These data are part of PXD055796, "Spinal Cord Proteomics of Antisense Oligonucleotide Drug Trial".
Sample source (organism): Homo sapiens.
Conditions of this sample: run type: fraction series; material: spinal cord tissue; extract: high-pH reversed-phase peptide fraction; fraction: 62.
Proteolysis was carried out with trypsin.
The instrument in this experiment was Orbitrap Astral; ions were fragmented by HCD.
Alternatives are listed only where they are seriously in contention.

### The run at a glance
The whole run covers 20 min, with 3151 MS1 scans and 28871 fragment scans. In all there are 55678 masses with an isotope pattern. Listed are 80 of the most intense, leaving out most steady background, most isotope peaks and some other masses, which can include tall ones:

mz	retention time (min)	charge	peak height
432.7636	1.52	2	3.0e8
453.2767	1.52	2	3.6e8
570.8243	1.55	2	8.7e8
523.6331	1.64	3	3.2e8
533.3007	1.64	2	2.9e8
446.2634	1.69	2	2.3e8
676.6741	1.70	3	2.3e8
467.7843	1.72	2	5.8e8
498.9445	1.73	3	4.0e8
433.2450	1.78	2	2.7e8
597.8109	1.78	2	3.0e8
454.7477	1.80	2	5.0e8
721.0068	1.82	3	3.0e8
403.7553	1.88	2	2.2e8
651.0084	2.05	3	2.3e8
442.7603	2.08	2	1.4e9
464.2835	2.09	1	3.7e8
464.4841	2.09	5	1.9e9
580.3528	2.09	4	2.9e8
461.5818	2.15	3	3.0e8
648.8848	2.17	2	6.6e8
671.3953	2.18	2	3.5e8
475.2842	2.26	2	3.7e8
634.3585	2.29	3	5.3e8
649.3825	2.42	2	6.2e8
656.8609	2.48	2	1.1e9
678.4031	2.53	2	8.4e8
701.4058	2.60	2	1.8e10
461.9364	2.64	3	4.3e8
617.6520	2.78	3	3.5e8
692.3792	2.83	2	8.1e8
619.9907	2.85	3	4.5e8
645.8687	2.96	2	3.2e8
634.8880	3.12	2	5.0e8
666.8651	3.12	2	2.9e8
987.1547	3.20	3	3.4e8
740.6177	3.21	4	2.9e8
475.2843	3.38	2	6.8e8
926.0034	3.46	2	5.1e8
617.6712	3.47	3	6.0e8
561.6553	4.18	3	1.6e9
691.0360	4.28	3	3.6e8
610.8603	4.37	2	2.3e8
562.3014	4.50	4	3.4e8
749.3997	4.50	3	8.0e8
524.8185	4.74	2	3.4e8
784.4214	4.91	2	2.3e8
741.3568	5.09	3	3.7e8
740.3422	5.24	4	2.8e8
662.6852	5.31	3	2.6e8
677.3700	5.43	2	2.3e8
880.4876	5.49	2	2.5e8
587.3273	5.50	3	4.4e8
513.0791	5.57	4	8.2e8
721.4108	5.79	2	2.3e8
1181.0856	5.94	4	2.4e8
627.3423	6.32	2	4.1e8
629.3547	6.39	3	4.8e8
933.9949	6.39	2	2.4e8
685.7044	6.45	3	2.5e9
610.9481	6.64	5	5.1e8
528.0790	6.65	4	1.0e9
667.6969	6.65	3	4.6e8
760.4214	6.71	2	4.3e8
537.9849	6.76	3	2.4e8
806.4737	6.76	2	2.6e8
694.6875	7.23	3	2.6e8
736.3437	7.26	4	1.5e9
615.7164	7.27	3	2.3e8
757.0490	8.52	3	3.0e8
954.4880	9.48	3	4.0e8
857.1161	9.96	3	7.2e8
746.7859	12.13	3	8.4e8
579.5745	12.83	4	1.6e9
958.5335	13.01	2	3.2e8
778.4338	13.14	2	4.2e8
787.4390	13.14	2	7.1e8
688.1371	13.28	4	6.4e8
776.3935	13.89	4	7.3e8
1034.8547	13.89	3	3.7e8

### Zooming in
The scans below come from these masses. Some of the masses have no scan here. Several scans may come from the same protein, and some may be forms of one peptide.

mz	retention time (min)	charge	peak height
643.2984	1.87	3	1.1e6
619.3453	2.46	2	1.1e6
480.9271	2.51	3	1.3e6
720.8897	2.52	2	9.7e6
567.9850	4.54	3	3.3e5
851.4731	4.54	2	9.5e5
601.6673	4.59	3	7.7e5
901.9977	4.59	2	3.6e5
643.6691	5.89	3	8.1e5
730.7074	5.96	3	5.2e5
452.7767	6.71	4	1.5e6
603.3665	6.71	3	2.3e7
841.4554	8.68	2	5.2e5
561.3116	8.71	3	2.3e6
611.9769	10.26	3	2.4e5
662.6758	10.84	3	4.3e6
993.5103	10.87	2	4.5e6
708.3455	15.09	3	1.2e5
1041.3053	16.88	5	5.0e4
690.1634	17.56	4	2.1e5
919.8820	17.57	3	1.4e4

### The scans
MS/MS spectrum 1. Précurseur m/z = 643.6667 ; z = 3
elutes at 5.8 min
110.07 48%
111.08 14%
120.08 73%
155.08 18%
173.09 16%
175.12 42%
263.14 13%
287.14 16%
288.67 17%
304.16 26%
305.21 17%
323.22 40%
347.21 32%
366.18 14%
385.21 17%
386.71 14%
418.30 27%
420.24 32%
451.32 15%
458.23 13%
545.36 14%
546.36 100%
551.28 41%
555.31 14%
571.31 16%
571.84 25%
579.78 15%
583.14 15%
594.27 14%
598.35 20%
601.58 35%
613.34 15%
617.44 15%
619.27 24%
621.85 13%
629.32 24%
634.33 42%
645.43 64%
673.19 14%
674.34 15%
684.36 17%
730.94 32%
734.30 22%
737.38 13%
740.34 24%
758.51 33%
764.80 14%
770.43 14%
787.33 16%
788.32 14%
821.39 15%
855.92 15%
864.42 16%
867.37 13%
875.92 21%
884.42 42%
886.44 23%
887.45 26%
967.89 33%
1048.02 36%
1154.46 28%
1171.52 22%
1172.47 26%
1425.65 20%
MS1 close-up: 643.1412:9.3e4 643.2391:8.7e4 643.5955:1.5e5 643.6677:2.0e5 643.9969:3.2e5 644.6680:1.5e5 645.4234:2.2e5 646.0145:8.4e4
Ion assignments:
175.12  y1 +R
304.16  y2 +E
619.27  y5 +DAE
787.33  y7 +AD[Dehydrated]
1171.52  y10 +QQQ
418.30  b1 +[TMTpro]-I
546.36  b2 +Q
645.43  b3 +V
758.51  b4 +L
287.14  y2-NH3
1154.46  y10-NH3
617.44  a3
305.21  whole tag
First choice: [TMTpro]-IQVLQQQAD[Dehydrated]DAEER
ID confidence: possible
Source protein: Isoform 2 of Tropomyosin alpha-3 chain (TPM3, P06753-2) (or a close relative), if the peptide is right

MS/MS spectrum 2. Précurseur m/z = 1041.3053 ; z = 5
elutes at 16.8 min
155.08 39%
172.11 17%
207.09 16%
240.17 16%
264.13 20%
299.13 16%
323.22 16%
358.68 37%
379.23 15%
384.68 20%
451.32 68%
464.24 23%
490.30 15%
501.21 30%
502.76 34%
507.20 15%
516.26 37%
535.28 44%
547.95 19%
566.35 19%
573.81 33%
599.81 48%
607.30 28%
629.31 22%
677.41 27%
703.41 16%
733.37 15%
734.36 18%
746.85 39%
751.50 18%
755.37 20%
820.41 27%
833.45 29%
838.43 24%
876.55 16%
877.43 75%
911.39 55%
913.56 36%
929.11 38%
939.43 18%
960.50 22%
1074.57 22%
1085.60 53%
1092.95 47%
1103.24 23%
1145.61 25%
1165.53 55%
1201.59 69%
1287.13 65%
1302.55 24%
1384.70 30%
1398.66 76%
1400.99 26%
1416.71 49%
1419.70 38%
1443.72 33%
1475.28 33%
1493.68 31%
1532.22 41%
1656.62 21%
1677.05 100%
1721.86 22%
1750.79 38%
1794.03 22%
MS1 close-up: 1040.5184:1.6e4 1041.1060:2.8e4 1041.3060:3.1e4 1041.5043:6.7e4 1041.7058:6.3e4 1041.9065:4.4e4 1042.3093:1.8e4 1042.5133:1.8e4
Ion assignments:
451.32  y1 +K[TMTpro]
566.35  y2 +D
703.41  y3 +H
1074.57  y6 +LEE
1145.61  y7 +A
490.30  b2 +[TMTpro]-AN
733.37  b4 +QD
820.41  b5 +S
877.43  b6 +G
1287.13  b21 2+
629.31  y8-NH3 2+
1384.70  y9-H2O
1419.70  y21-NH3 2+
299.13  internal SGPG
507.20  internal EVDY
First choice: [TMTpro]-ANQDSGPGLSLEEFIAFEHPEEVDYMTEFVIQEALEEHDK[TMTpro] via the M+1 peak
ID confidence: probable
Source protein: Isoform 2 of Reticulocalbin-2 (RCN2, Q14257-2) (or a close relative)

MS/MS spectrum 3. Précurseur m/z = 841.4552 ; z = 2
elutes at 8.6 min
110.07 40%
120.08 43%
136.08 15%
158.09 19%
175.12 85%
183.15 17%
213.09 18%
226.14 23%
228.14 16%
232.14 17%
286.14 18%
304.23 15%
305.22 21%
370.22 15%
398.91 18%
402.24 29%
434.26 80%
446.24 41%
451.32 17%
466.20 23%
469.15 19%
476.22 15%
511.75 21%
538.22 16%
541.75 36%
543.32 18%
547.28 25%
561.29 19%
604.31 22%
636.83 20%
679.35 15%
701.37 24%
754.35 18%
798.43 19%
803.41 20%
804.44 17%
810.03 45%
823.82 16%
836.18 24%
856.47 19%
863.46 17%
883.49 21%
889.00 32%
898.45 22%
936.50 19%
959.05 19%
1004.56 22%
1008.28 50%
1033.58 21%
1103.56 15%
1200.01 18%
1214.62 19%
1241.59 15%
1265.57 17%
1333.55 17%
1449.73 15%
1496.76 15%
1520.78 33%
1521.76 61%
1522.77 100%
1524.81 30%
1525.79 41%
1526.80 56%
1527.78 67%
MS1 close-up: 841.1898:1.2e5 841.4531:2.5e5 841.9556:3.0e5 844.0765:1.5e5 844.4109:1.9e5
Ion assignments:
175.12  y1 +R
402.24  y3 +VQ
434.26  b1 +[TMTpro]-E
804.44  b5
1004.56  b7 +SL
158.09  y1-NH3
120.08  imm F
First choice: [TMTpro]-EALEGSLFEVQR
ID confidence: probable
Source protein: Rootletin (CROCC, Q5TZA2)

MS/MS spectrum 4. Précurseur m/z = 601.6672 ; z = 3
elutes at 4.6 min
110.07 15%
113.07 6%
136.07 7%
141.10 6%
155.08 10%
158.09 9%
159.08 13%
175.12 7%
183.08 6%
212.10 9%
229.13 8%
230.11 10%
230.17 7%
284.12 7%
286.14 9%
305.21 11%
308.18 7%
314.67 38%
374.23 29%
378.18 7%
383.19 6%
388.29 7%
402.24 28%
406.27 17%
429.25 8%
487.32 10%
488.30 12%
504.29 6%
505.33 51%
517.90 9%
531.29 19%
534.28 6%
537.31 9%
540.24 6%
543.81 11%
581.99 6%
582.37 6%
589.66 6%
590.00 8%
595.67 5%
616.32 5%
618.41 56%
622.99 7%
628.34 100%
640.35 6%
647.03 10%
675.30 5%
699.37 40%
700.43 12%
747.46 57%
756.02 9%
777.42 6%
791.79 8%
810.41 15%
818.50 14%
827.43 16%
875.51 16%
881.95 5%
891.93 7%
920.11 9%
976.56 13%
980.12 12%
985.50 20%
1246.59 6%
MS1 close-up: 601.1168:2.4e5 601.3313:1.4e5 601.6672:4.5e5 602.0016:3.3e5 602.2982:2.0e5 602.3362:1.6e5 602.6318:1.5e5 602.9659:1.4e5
Ion assignments:
175.12  y1 +R
402.24  y4 +GVA
531.29  y5 +E
628.34  y6 +P
314.67  y6 2+
699.37  y7 +A
827.43  y8 +Q
985.50  y10 +GT
406.27  b1 +[TMTpro]-T
505.33  b2 +V
618.41  b3 +L
747.46  b4 +E
818.50  b5 +A
875.51  b6 +G
976.56  b7 +T
158.09  y1-NH3
229.13  y2-NH3
810.41  y8-NH3
487.32  b2-H2O
595.67  precursor-H2O 3+
159.08  internal GT
212.10  internal TQ-H2O
230.11  internal TQ
284.12  internal PEG
383.19  internal PEGV
305.21  whole tag
First choice: [TMTpro]-TVLEAGTQAPEGVAR
ID confidence: confident
Source protein: CDK5 regulatory subunit-associated protein 3 (CDK5RAP3, Q96JB5)

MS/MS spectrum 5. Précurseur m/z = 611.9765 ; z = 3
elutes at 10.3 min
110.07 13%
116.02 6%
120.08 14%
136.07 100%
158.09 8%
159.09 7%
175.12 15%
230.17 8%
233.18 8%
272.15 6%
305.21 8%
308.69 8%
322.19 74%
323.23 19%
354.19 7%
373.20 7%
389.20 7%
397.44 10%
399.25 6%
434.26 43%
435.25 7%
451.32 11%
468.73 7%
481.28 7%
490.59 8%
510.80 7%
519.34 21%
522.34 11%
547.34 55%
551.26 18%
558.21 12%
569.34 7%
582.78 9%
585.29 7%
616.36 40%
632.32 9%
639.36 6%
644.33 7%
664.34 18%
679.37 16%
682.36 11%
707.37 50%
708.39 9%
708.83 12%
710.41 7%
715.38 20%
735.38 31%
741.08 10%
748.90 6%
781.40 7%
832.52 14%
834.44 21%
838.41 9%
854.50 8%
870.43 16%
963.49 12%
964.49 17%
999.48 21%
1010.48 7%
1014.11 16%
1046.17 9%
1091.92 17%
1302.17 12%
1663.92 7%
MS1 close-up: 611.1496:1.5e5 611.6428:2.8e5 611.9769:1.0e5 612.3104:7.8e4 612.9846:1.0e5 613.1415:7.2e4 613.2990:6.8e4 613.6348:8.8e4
Ion assignments:
175.12  y1 +R
322.19  y2 +F
551.26  y4 +ND
664.34  y5 +L
735.38  y6 +A
834.44  y7 +V
963.49  y8 +E
434.26  b1 +[TMTpro]-E
547.34  b2 +I
707.37  b3 +C[Carbamidomethyl]
870.43  b4 +Y
999.48  b5 +E
158.09  y1-NH3
519.34  a2
679.37  a3
120.08  imm F
136.07  imm Y
305.21  whole tag
964.49  y8 13C
First choice: [TMTpro]-EIC[Carbamidomethyl]YEVALNDFR via the M+1 peak
ID confidence: confident
Source protein: Isoform 3 of Kinesin-like protein KIF1B (KIF1B, O60333-3)

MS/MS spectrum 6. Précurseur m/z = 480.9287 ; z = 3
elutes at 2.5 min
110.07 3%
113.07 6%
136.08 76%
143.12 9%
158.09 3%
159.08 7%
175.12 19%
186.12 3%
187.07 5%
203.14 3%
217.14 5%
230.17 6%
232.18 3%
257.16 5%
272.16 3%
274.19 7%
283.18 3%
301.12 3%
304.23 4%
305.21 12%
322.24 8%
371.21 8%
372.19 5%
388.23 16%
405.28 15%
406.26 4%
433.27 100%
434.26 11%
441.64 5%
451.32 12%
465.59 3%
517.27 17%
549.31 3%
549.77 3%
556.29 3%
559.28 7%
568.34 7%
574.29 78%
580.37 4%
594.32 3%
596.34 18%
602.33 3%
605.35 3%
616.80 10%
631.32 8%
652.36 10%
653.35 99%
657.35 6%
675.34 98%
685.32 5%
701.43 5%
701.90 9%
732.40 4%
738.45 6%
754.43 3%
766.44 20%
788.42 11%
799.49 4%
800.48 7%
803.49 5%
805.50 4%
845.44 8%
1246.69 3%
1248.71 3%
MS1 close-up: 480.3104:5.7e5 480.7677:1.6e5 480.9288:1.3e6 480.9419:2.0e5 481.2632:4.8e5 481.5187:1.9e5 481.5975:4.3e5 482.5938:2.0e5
Ion assignments:
175.12  y1 +R
274.19  y2 +V
388.23  y3 +N
517.27  y4 +E
574.29  y5 +G
675.34  y6 +T
788.42  y7 +I
845.44  y8 +G
433.27  b1 +[TMTpro]-Q
596.34  b2 +Y
653.35  b3 +G
766.44  b4 +I
158.09  y1-NH3
257.16  y2-NH3
371.21  y3-NH3
556.29  y5-H2O
405.28  a1
568.34  a2
738.45  a4
159.08  internal TG
187.07  internal GE
272.16  internal GIT
301.12  internal GEN
136.08  imm Y
305.21  whole tag
First choice: [TMTpro]-QYGITGENVR
ID confidence: confident
Source protein: CDK5 regulatory subunit-associated protein 3 (CDK5RAP3, Q96JB5)

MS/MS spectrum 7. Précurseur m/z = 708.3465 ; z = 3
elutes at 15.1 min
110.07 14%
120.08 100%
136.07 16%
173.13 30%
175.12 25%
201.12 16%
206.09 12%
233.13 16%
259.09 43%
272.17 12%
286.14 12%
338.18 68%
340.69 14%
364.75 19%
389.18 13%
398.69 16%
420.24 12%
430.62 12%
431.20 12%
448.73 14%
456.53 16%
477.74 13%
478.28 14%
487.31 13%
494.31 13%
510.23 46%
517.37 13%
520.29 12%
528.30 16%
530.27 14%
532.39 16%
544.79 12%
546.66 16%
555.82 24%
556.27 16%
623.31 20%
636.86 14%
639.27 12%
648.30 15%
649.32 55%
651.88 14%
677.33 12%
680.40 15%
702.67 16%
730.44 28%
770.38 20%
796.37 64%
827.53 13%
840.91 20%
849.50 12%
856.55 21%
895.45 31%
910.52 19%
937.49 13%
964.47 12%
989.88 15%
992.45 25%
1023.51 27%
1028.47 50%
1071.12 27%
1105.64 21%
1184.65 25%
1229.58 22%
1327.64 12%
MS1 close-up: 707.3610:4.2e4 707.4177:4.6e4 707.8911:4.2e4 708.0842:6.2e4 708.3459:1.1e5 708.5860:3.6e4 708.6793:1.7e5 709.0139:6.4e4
Ion assignments:
175.12  y1 +R
338.18  y2 +Y
510.23  y4 +GD
623.31  y5 +L
770.38  y6 +F
1028.47  y8 +EE
1327.64  y11 +VSL
420.24  b1 +[TMTpro]-N[Deamidated]
649.32  b4 +GDG
796.37  b5 +F
895.45  b6 +V
964.47  b7-H2O
702.67  precursor-NH3 3+
286.14  internal LGD
120.08  imm F
136.07  imm Y
First choice: [TMTpro]-N[Deamidated]GDGFVSLEEFLGDYR
ID confidence: confident
Source protein: Isoform 2 of Reticulocalbin-2 (RCN2, Q14257-2) (or a close relative)

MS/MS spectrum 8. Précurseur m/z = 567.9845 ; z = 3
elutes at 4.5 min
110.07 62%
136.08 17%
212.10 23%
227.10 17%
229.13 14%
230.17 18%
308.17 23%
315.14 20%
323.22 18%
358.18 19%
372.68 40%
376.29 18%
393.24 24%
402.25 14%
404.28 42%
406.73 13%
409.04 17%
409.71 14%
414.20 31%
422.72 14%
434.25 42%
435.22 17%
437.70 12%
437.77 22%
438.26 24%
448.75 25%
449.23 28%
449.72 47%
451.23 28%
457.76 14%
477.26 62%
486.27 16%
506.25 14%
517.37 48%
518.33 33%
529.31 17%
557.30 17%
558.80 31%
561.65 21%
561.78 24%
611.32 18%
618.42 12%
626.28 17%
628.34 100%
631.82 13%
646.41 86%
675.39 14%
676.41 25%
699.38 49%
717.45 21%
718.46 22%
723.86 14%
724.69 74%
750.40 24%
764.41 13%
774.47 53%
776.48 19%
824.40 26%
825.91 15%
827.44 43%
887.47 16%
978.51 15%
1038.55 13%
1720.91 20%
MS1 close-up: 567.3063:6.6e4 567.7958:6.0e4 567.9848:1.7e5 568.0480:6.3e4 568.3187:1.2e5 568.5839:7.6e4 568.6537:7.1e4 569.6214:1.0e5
Compared with scan 4, the neutral mass is about 101.05 Da lighter. Recurring here: scan 4's y4, y6, y7 and y8. Shifted by that mass: that scan's b2 to 404.28 (b1 here), b3 to 517.37 (b2 here), b4 to 646.41 (b3 here), b5 to 717.45 (b4 here), b6 to 774.47 (b5 here).
Ion assignments:
402.25  y4
628.34  y6 +PE
699.38  y7 +A
827.44  y8 +Q
404.28  b1 +[TMTpro]-V
517.37  b2 +L
646.41  b3 +E
717.45  b4 +A
774.47  b5 +G
229.13  y2-NH3
611.32  y6-NH3
376.29  a1
618.42  a3
First choice: [TMTpro]-VLEAGTQAPEGVAR
ID confidence: confident
Source protein: CDK5 regulatory subunit-associated protein 3 (CDK5RAP3, Q96JB5)

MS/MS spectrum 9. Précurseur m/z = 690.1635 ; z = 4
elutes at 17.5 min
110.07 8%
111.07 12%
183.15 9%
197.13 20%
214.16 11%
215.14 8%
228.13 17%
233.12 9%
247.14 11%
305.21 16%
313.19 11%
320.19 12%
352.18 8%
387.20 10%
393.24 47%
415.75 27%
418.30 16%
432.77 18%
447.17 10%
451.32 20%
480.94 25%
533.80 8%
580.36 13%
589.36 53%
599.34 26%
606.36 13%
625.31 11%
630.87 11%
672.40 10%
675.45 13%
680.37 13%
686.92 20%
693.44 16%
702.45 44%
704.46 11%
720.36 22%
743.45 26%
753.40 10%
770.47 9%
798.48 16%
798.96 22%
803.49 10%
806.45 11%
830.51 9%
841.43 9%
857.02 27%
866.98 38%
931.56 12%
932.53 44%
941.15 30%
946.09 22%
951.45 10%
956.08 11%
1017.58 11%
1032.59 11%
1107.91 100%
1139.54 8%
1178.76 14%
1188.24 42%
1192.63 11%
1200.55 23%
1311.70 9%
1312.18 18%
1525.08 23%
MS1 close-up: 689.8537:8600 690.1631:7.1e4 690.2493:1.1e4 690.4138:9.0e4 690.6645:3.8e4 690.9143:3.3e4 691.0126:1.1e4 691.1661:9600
Ion assignments:
451.32  y1 +K[TMTpro]
580.36  y2 +E
693.44  y3 +L
830.51  y4 +H
415.75  y4 2+
931.56  y5 +T
1032.59  y6 +T
686.92  y9 2+ +IIN
743.45  y10 2+ +I
857.02  y12 2+ +VQ
589.36  b3 +[TMTpro]-NIG
702.45  b4 +L
803.49  b5 +T
932.53  b6 +E
675.45  y3-H2O
798.48  y11-H2O 2+
798.96  y11-NH3 2+
110.07  imm H
305.21  whole tag
First choice: [TMTpro]-NIGLTELVQIIINTTHLEK[TMTpro]
ID confidence: confident
Source protein: Exocyst complex component 6B (EXOC6B, Q9Y2D4)

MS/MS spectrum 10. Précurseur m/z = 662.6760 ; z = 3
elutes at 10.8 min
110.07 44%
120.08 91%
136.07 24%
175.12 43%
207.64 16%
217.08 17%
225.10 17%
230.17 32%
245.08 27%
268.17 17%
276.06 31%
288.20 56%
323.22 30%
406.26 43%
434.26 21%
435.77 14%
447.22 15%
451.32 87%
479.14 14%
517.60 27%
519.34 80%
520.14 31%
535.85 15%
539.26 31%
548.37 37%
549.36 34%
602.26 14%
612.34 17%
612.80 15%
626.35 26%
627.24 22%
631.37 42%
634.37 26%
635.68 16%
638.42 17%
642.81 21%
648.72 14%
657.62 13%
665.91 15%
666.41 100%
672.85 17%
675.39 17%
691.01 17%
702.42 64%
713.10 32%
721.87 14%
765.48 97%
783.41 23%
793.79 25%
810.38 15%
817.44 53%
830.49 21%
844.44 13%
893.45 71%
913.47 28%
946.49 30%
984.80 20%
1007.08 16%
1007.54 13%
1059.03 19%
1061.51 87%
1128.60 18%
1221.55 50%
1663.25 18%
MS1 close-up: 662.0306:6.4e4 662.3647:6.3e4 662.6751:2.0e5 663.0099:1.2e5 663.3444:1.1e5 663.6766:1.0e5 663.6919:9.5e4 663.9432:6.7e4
Ion assignments:
175.12  y1 +R
288.20  y2 +L
631.37  y5 +TLE
702.42  y6 +A
817.44  y7 +D
946.49  y8 +E
1061.51  y9 +D
1221.55  y10 +C[Carbamidomethyl]
406.26  b1 +[TMTpro]-T
519.34  b2 +I
666.41  b3 +F
765.48  b4 +V
602.26  y10-H2O 2+
638.42  a3
217.08  internal DE-CO
245.08  internal DE
276.06  internal C[Carbamidomethyl]D
520.14  internal C[Carbamidomethyl]DED
120.08  imm F
First choice: [TMTpro]-TIFVC[Carbamidomethyl]DEDATLELR
ID confidence: confident
Source protein: Glucosamine-6-phosphate deaminase 2 (GNPDA2, Q8TDQ7)

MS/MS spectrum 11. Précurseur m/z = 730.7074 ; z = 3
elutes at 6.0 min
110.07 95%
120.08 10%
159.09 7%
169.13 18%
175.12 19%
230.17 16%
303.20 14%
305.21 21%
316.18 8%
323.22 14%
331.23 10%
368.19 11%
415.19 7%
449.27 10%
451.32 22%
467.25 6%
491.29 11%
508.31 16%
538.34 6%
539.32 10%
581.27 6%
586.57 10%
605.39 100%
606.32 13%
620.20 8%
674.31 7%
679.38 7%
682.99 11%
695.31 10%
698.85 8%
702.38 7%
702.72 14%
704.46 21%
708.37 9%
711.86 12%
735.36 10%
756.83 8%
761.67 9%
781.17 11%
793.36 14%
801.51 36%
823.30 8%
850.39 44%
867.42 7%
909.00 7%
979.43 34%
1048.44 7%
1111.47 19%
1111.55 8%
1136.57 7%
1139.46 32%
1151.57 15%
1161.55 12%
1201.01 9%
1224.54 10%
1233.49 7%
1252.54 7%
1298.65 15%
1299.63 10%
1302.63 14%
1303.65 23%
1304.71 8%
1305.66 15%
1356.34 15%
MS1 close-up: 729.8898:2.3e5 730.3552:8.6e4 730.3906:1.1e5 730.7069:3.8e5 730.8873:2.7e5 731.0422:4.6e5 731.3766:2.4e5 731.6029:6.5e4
Ion assignments:
451.32  y1 +K[TMTpro]
605.39  y3 +PG
303.20  y3 2+
704.46  y4 +V
801.51  y5 +P
491.29  b1 +[TMTpro]-W
606.32  b2 +D
735.36  b3 +E
850.39  b4 +D
979.43  b5 +E
1139.46  b6 +C[Carbamidomethyl]
1252.54  b7 +I
695.31  b8 2+ +H
793.36  b10 2+ +PV
1111.47  a6
110.07  imm H
159.09  imm W
305.21  whole tag
First choice: [TMTpro]-WDEDEC[Carbamidomethyl]IHPVPGK[TMTpro]
ID confidence: confident
Source protein: Fibrillin-2 (FBN2, P35556)

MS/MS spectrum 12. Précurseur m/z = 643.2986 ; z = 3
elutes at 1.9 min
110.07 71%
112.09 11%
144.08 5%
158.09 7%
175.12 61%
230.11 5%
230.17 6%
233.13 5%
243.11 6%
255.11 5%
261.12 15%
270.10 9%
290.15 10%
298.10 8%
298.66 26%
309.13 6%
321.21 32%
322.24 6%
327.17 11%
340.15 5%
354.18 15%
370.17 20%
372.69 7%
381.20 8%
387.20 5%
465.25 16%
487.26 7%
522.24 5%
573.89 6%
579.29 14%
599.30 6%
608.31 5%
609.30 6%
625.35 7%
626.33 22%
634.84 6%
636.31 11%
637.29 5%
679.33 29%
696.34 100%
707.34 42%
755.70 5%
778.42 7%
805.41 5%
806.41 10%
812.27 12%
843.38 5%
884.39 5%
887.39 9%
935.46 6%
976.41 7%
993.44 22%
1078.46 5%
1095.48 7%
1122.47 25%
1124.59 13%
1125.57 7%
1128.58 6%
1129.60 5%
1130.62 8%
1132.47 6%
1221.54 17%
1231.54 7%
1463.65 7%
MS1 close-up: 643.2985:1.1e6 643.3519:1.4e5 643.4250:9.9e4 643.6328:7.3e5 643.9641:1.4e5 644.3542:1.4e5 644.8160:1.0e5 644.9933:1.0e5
Ion assignments:
175.12  y1 +R
599.30  y4 +YFN
696.34  y5 +P
993.44  y7 +C[Carbamidomethyl]H
1122.47  y8 +E
1221.54  y9 +V
1463.65  y11 +NQ
465.25  b1 +[TMTpro]-C[Carbamidomethyl]
579.29  b2 +N
707.34  b3 +Q
806.41  b4 +V
935.46  b5 +E
1095.48  b6 +C[Carbamidomethyl]
158.09  y1-NH3
679.33  y5-NH3
976.41  y7-NH3
1078.46  b6-NH3
778.42  a4
637.29  precursor-H2O 3+
233.13  internal PY-CO
261.12  internal PY
270.10  internal C[Carbamidomethyl]H-CO
298.10  internal C[Carbamidomethyl]H
110.07  imm H
112.09  imm R-NH3
First choice: [TMTpro]-C[Carbamidomethyl]NQVEC[Carbamidomethyl]HPYFNR
ID confidence: confident
Source protein: Aldo-keto reductase family 1 member C3 (AKR1C3, P42330)

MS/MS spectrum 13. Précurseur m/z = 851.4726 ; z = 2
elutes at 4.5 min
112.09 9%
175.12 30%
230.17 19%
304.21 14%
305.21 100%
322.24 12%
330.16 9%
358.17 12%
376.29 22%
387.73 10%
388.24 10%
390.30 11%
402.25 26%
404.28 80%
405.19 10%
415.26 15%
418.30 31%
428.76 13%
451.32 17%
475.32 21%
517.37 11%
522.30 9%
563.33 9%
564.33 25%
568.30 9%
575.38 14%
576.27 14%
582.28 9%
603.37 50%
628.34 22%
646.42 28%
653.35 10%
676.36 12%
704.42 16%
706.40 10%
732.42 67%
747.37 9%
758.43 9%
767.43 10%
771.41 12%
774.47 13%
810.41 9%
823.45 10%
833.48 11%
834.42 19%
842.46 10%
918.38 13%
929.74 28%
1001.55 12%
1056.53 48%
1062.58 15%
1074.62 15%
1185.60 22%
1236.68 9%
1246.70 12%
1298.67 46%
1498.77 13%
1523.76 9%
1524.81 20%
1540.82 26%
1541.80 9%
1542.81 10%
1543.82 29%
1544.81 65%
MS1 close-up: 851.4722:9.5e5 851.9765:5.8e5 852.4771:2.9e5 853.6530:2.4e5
Same neutral mass as scan 8, at another charge and at about the same time. Recurring here: scan 8's b1, b2, b3, b5, y4 and y6.
Ion assignments:
175.12  y1 +R
402.25  y4 +GVA
628.34  y6 +PE
1056.53  y11
1185.60  y12 +E
1298.67  y13 +L
404.28  b1 +[TMTpro]-V
517.37  b2 +L
646.42  b3 +E
774.47  b5 +AG
1074.62  b8 +TQA
810.41  y8-NH3
376.29  a1
842.46  precursor-H2O 2+
358.17  internal AGTQ
112.09  imm R-NH3
305.21  whole tag
First choice: [TMTpro]-VLEAGTQAPEGVAR
ID confidence: confident
Source protein: CDK5 regulatory subunit-associated protein 3 (CDK5RAP3, Q96JB5)

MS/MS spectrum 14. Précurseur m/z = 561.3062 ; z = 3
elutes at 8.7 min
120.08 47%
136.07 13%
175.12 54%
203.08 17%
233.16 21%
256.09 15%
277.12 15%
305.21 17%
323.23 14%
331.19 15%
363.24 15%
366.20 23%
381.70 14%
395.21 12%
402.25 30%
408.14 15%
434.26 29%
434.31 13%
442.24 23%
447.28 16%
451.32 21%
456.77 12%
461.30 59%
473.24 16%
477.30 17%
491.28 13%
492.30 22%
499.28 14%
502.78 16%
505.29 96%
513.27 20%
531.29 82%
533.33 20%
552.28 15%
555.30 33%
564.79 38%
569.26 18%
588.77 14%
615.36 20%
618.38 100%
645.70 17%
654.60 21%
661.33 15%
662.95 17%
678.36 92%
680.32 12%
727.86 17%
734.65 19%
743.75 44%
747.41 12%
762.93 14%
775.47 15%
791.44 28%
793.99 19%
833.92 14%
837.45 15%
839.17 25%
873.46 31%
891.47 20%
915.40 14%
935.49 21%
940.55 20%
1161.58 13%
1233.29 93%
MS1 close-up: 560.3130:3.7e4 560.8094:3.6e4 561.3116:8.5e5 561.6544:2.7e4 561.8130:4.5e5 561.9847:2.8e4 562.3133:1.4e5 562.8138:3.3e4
Same neutral mass as scan 3, at another charge and at about the same time. The peaks in common include that scan's b1, y1 and y3.
Ion assignments:
175.12  y1 +R
402.25  y3 +VQ
531.29  y4 +E
678.36  y5 +F
791.44  y6 +L
935.49  y8 +GS
434.26  b1 +[TMTpro]-E
505.29  b2 +A
618.38  b3 +L
747.41  b4 +E
891.47  b6 +GS
513.27  y4-H2O
661.33  y5-NH3
873.46  b6-H2O
477.30  a2
555.30  precursor-H2O 3+
277.12  internal FE
120.08  imm F
305.21  whole tag
First choice: [TMTpro]-EALEGSLFEVQR
ID confidence: confident
Source protein: Rootletin (CROCC, Q5TZA2)

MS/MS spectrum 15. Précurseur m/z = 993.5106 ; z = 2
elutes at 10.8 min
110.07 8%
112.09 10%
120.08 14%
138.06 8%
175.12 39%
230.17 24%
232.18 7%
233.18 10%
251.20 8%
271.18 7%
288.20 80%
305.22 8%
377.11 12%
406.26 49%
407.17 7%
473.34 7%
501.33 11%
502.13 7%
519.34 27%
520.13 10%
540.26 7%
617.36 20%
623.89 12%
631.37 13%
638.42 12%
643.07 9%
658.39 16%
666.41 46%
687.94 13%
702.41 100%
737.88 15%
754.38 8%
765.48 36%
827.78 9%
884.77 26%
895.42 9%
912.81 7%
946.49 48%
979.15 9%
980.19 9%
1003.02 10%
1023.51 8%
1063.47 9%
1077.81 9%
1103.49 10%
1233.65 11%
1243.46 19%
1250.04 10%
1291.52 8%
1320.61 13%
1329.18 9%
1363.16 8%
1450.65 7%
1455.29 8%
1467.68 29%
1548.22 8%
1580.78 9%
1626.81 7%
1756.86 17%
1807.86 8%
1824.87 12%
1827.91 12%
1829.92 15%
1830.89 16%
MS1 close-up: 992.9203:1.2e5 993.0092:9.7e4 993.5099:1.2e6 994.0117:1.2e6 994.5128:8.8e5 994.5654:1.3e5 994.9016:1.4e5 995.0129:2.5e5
Same neutral mass as scan 10, in a different charge state and at about the same time. Shared peaks include scan 10's b2, b3, b4, y1, y2, y5, y6 and y8.
Ion assignments:
175.12  y1 +R
288.20  y2 +L
631.37  y5 +TLE
702.41  y6 +A
946.49  y8 +ED
1320.61  y11 +VC[Carbamidomethyl]D
1467.68  y12 +F
1580.78  y13 +I
406.26  b1 +[TMTpro]-T
519.34  b2 +I
666.41  b3 +F
765.48  b4 +V
271.18  y2-NH3
1450.65  y12-NH3
501.33  b2-H2O
638.42  a3
407.17  internal FVC[Carbamidomethyl]
520.13  internal C[Carbamidomethyl]DED
112.09  imm R-NH3
120.08  imm F
305.22  whole tag
First choice: [TMTpro]-TIFVC[Carbamidomethyl]DEDATLELR
ID confidence: confident
Source protein: Glucosamine-6-phosphate deaminase 2 (GNPDA2, Q8TDQ7)

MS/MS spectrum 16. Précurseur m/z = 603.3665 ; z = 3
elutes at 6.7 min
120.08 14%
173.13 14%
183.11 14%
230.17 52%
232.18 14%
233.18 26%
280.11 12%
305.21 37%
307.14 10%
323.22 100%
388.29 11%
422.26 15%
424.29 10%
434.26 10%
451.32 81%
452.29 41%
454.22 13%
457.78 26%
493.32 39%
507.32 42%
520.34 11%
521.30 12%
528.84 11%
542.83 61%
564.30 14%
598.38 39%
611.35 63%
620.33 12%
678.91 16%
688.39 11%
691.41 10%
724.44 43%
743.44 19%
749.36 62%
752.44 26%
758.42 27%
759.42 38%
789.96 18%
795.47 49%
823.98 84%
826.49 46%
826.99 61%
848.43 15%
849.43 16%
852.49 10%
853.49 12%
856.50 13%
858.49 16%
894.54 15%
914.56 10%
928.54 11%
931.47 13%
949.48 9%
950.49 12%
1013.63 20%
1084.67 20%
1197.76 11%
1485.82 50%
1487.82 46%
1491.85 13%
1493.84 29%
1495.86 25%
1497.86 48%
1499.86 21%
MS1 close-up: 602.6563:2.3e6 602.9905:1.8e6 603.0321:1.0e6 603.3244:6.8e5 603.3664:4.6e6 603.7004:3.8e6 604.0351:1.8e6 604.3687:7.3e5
Ion assignments:
451.32  y1 +K[TMTpro]
611.35  y2 +C[Carbamidomethyl]
724.44  y3 +I
795.47  y4 +A
1013.63  b3 +[TMTpro]-K[TMTpro]EF
507.32  b3 2+
1084.67  b4 +A
542.83  b4 2+
1197.76  b5 +I
120.08  imm F
305.21  whole tag
First choice: [TMTpro]-K[TMTpro]EFAIC[Carbamidomethyl]K[TMTpro]
ID confidence: probable
Source protein: Isoform 2 of Reticulocalbin-2 (RCN2, Q14257-2)
Apparently also in the isolation window: [TMTpro]-EEGEVTVC[Carbamidomethyl]FK[TMTpro], 3+, precursor 602.66. Ions: y2 598.38, b4 749.36, y3 758.42, b5 848.43, b6 949.48

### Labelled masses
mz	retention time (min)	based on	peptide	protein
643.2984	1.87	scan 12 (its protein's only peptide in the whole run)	[TMTpro]-C[Carbamidomethyl]NQVEC[Carbamidomethyl]HPYFNR	AKR1C3 (rests on one peptide)
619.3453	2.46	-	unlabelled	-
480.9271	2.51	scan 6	[TMTpro]-QYGITGENVR	CDK5RAP3
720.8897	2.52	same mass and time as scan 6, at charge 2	[TMTpro]-QYGITGENVR	CDK5RAP3
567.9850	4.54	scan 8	[TMTpro]-VLEAGTQAPEGVAR	CDK5RAP3
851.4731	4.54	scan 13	[TMTpro]-VLEAGTQAPEGVAR	CDK5RAP3
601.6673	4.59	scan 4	[TMTpro]-TVLEAGTQAPEGVAR	CDK5RAP3
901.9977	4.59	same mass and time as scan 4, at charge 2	[TMTpro]-TVLEAGTQAPEGVAR	CDK5RAP3
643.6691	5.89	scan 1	[TMTpro]-IQVLQQQAD[Dehydrated]DAEER (uncertain)	TPM3 (or a close relative), if the peptide is right
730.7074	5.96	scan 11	[TMTpro]-WDEDEC[Carbamidomethyl]IHPVPGK[TMTpro]	FBN2
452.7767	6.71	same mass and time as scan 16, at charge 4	[TMTpro]-K[TMTpro]EFAIC[Carbamidomethyl]K[TMTpro]	RCN2
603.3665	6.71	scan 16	[TMTpro]-K[TMTpro]EFAIC[Carbamidomethyl]K[TMTpro]	RCN2
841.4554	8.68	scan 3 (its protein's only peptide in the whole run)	[TMTpro]-EALEGSLFEVQR	CROCC (rests on one peptide)
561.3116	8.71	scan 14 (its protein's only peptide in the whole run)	[TMTpro]-EALEGSLFEVQR	CROCC (rests on one peptide)
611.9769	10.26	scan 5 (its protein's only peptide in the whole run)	[TMTpro]-EIC[Carbamidomethyl]YEVALNDFR via the M+1 peak	KIF1B (rests on one peptide)
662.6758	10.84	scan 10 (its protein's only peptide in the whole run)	[TMTpro]-TIFVC[Carbamidomethyl]DEDATLELR	GNPDA2 (rests on one peptide)
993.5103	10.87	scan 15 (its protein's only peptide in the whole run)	[TMTpro]-TIFVC[Carbamidomethyl]DEDATLELR	GNPDA2 (rests on one peptide)
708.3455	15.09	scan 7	[TMTpro]-N[Deamidated]GDGFVSLEEFLGDYR	RCN2 (or a close relative)
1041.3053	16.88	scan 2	[TMTpro]-ANQDSGPGLSLEEFIAFEHPEEVDYMTEFVIQEALEEHDK[TMTpro] via the M+1 peak	RCN2 (or a close relative)
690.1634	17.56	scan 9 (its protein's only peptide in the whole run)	[TMTpro]-NIGLTELVQIIINTTHLEK[TMTpro]	EXOC6B (rests on one peptide)
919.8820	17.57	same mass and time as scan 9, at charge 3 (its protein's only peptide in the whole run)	[TMTpro]-NIGLTELVQIIINTTHLEK[TMTpro]	EXOC6B (rests on one peptide)

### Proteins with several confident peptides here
- Scans 2, 7 and 16: 3 peptides of Isoform 2 of Reticulocalbin-2 (RCN2, Q14257-2). These scans cover residues 149-155 and 179-234 of its 335 residues. 2 of the peptides could also come from a close relative.
- Scans 4, 6, 8 and 13: 3 peptides of CDK5 regulatory subunit-associated protein 3 (CDK5RAP3, Q96JB5). These scans cover residues 167-176 and 322-336 of its 506 residues.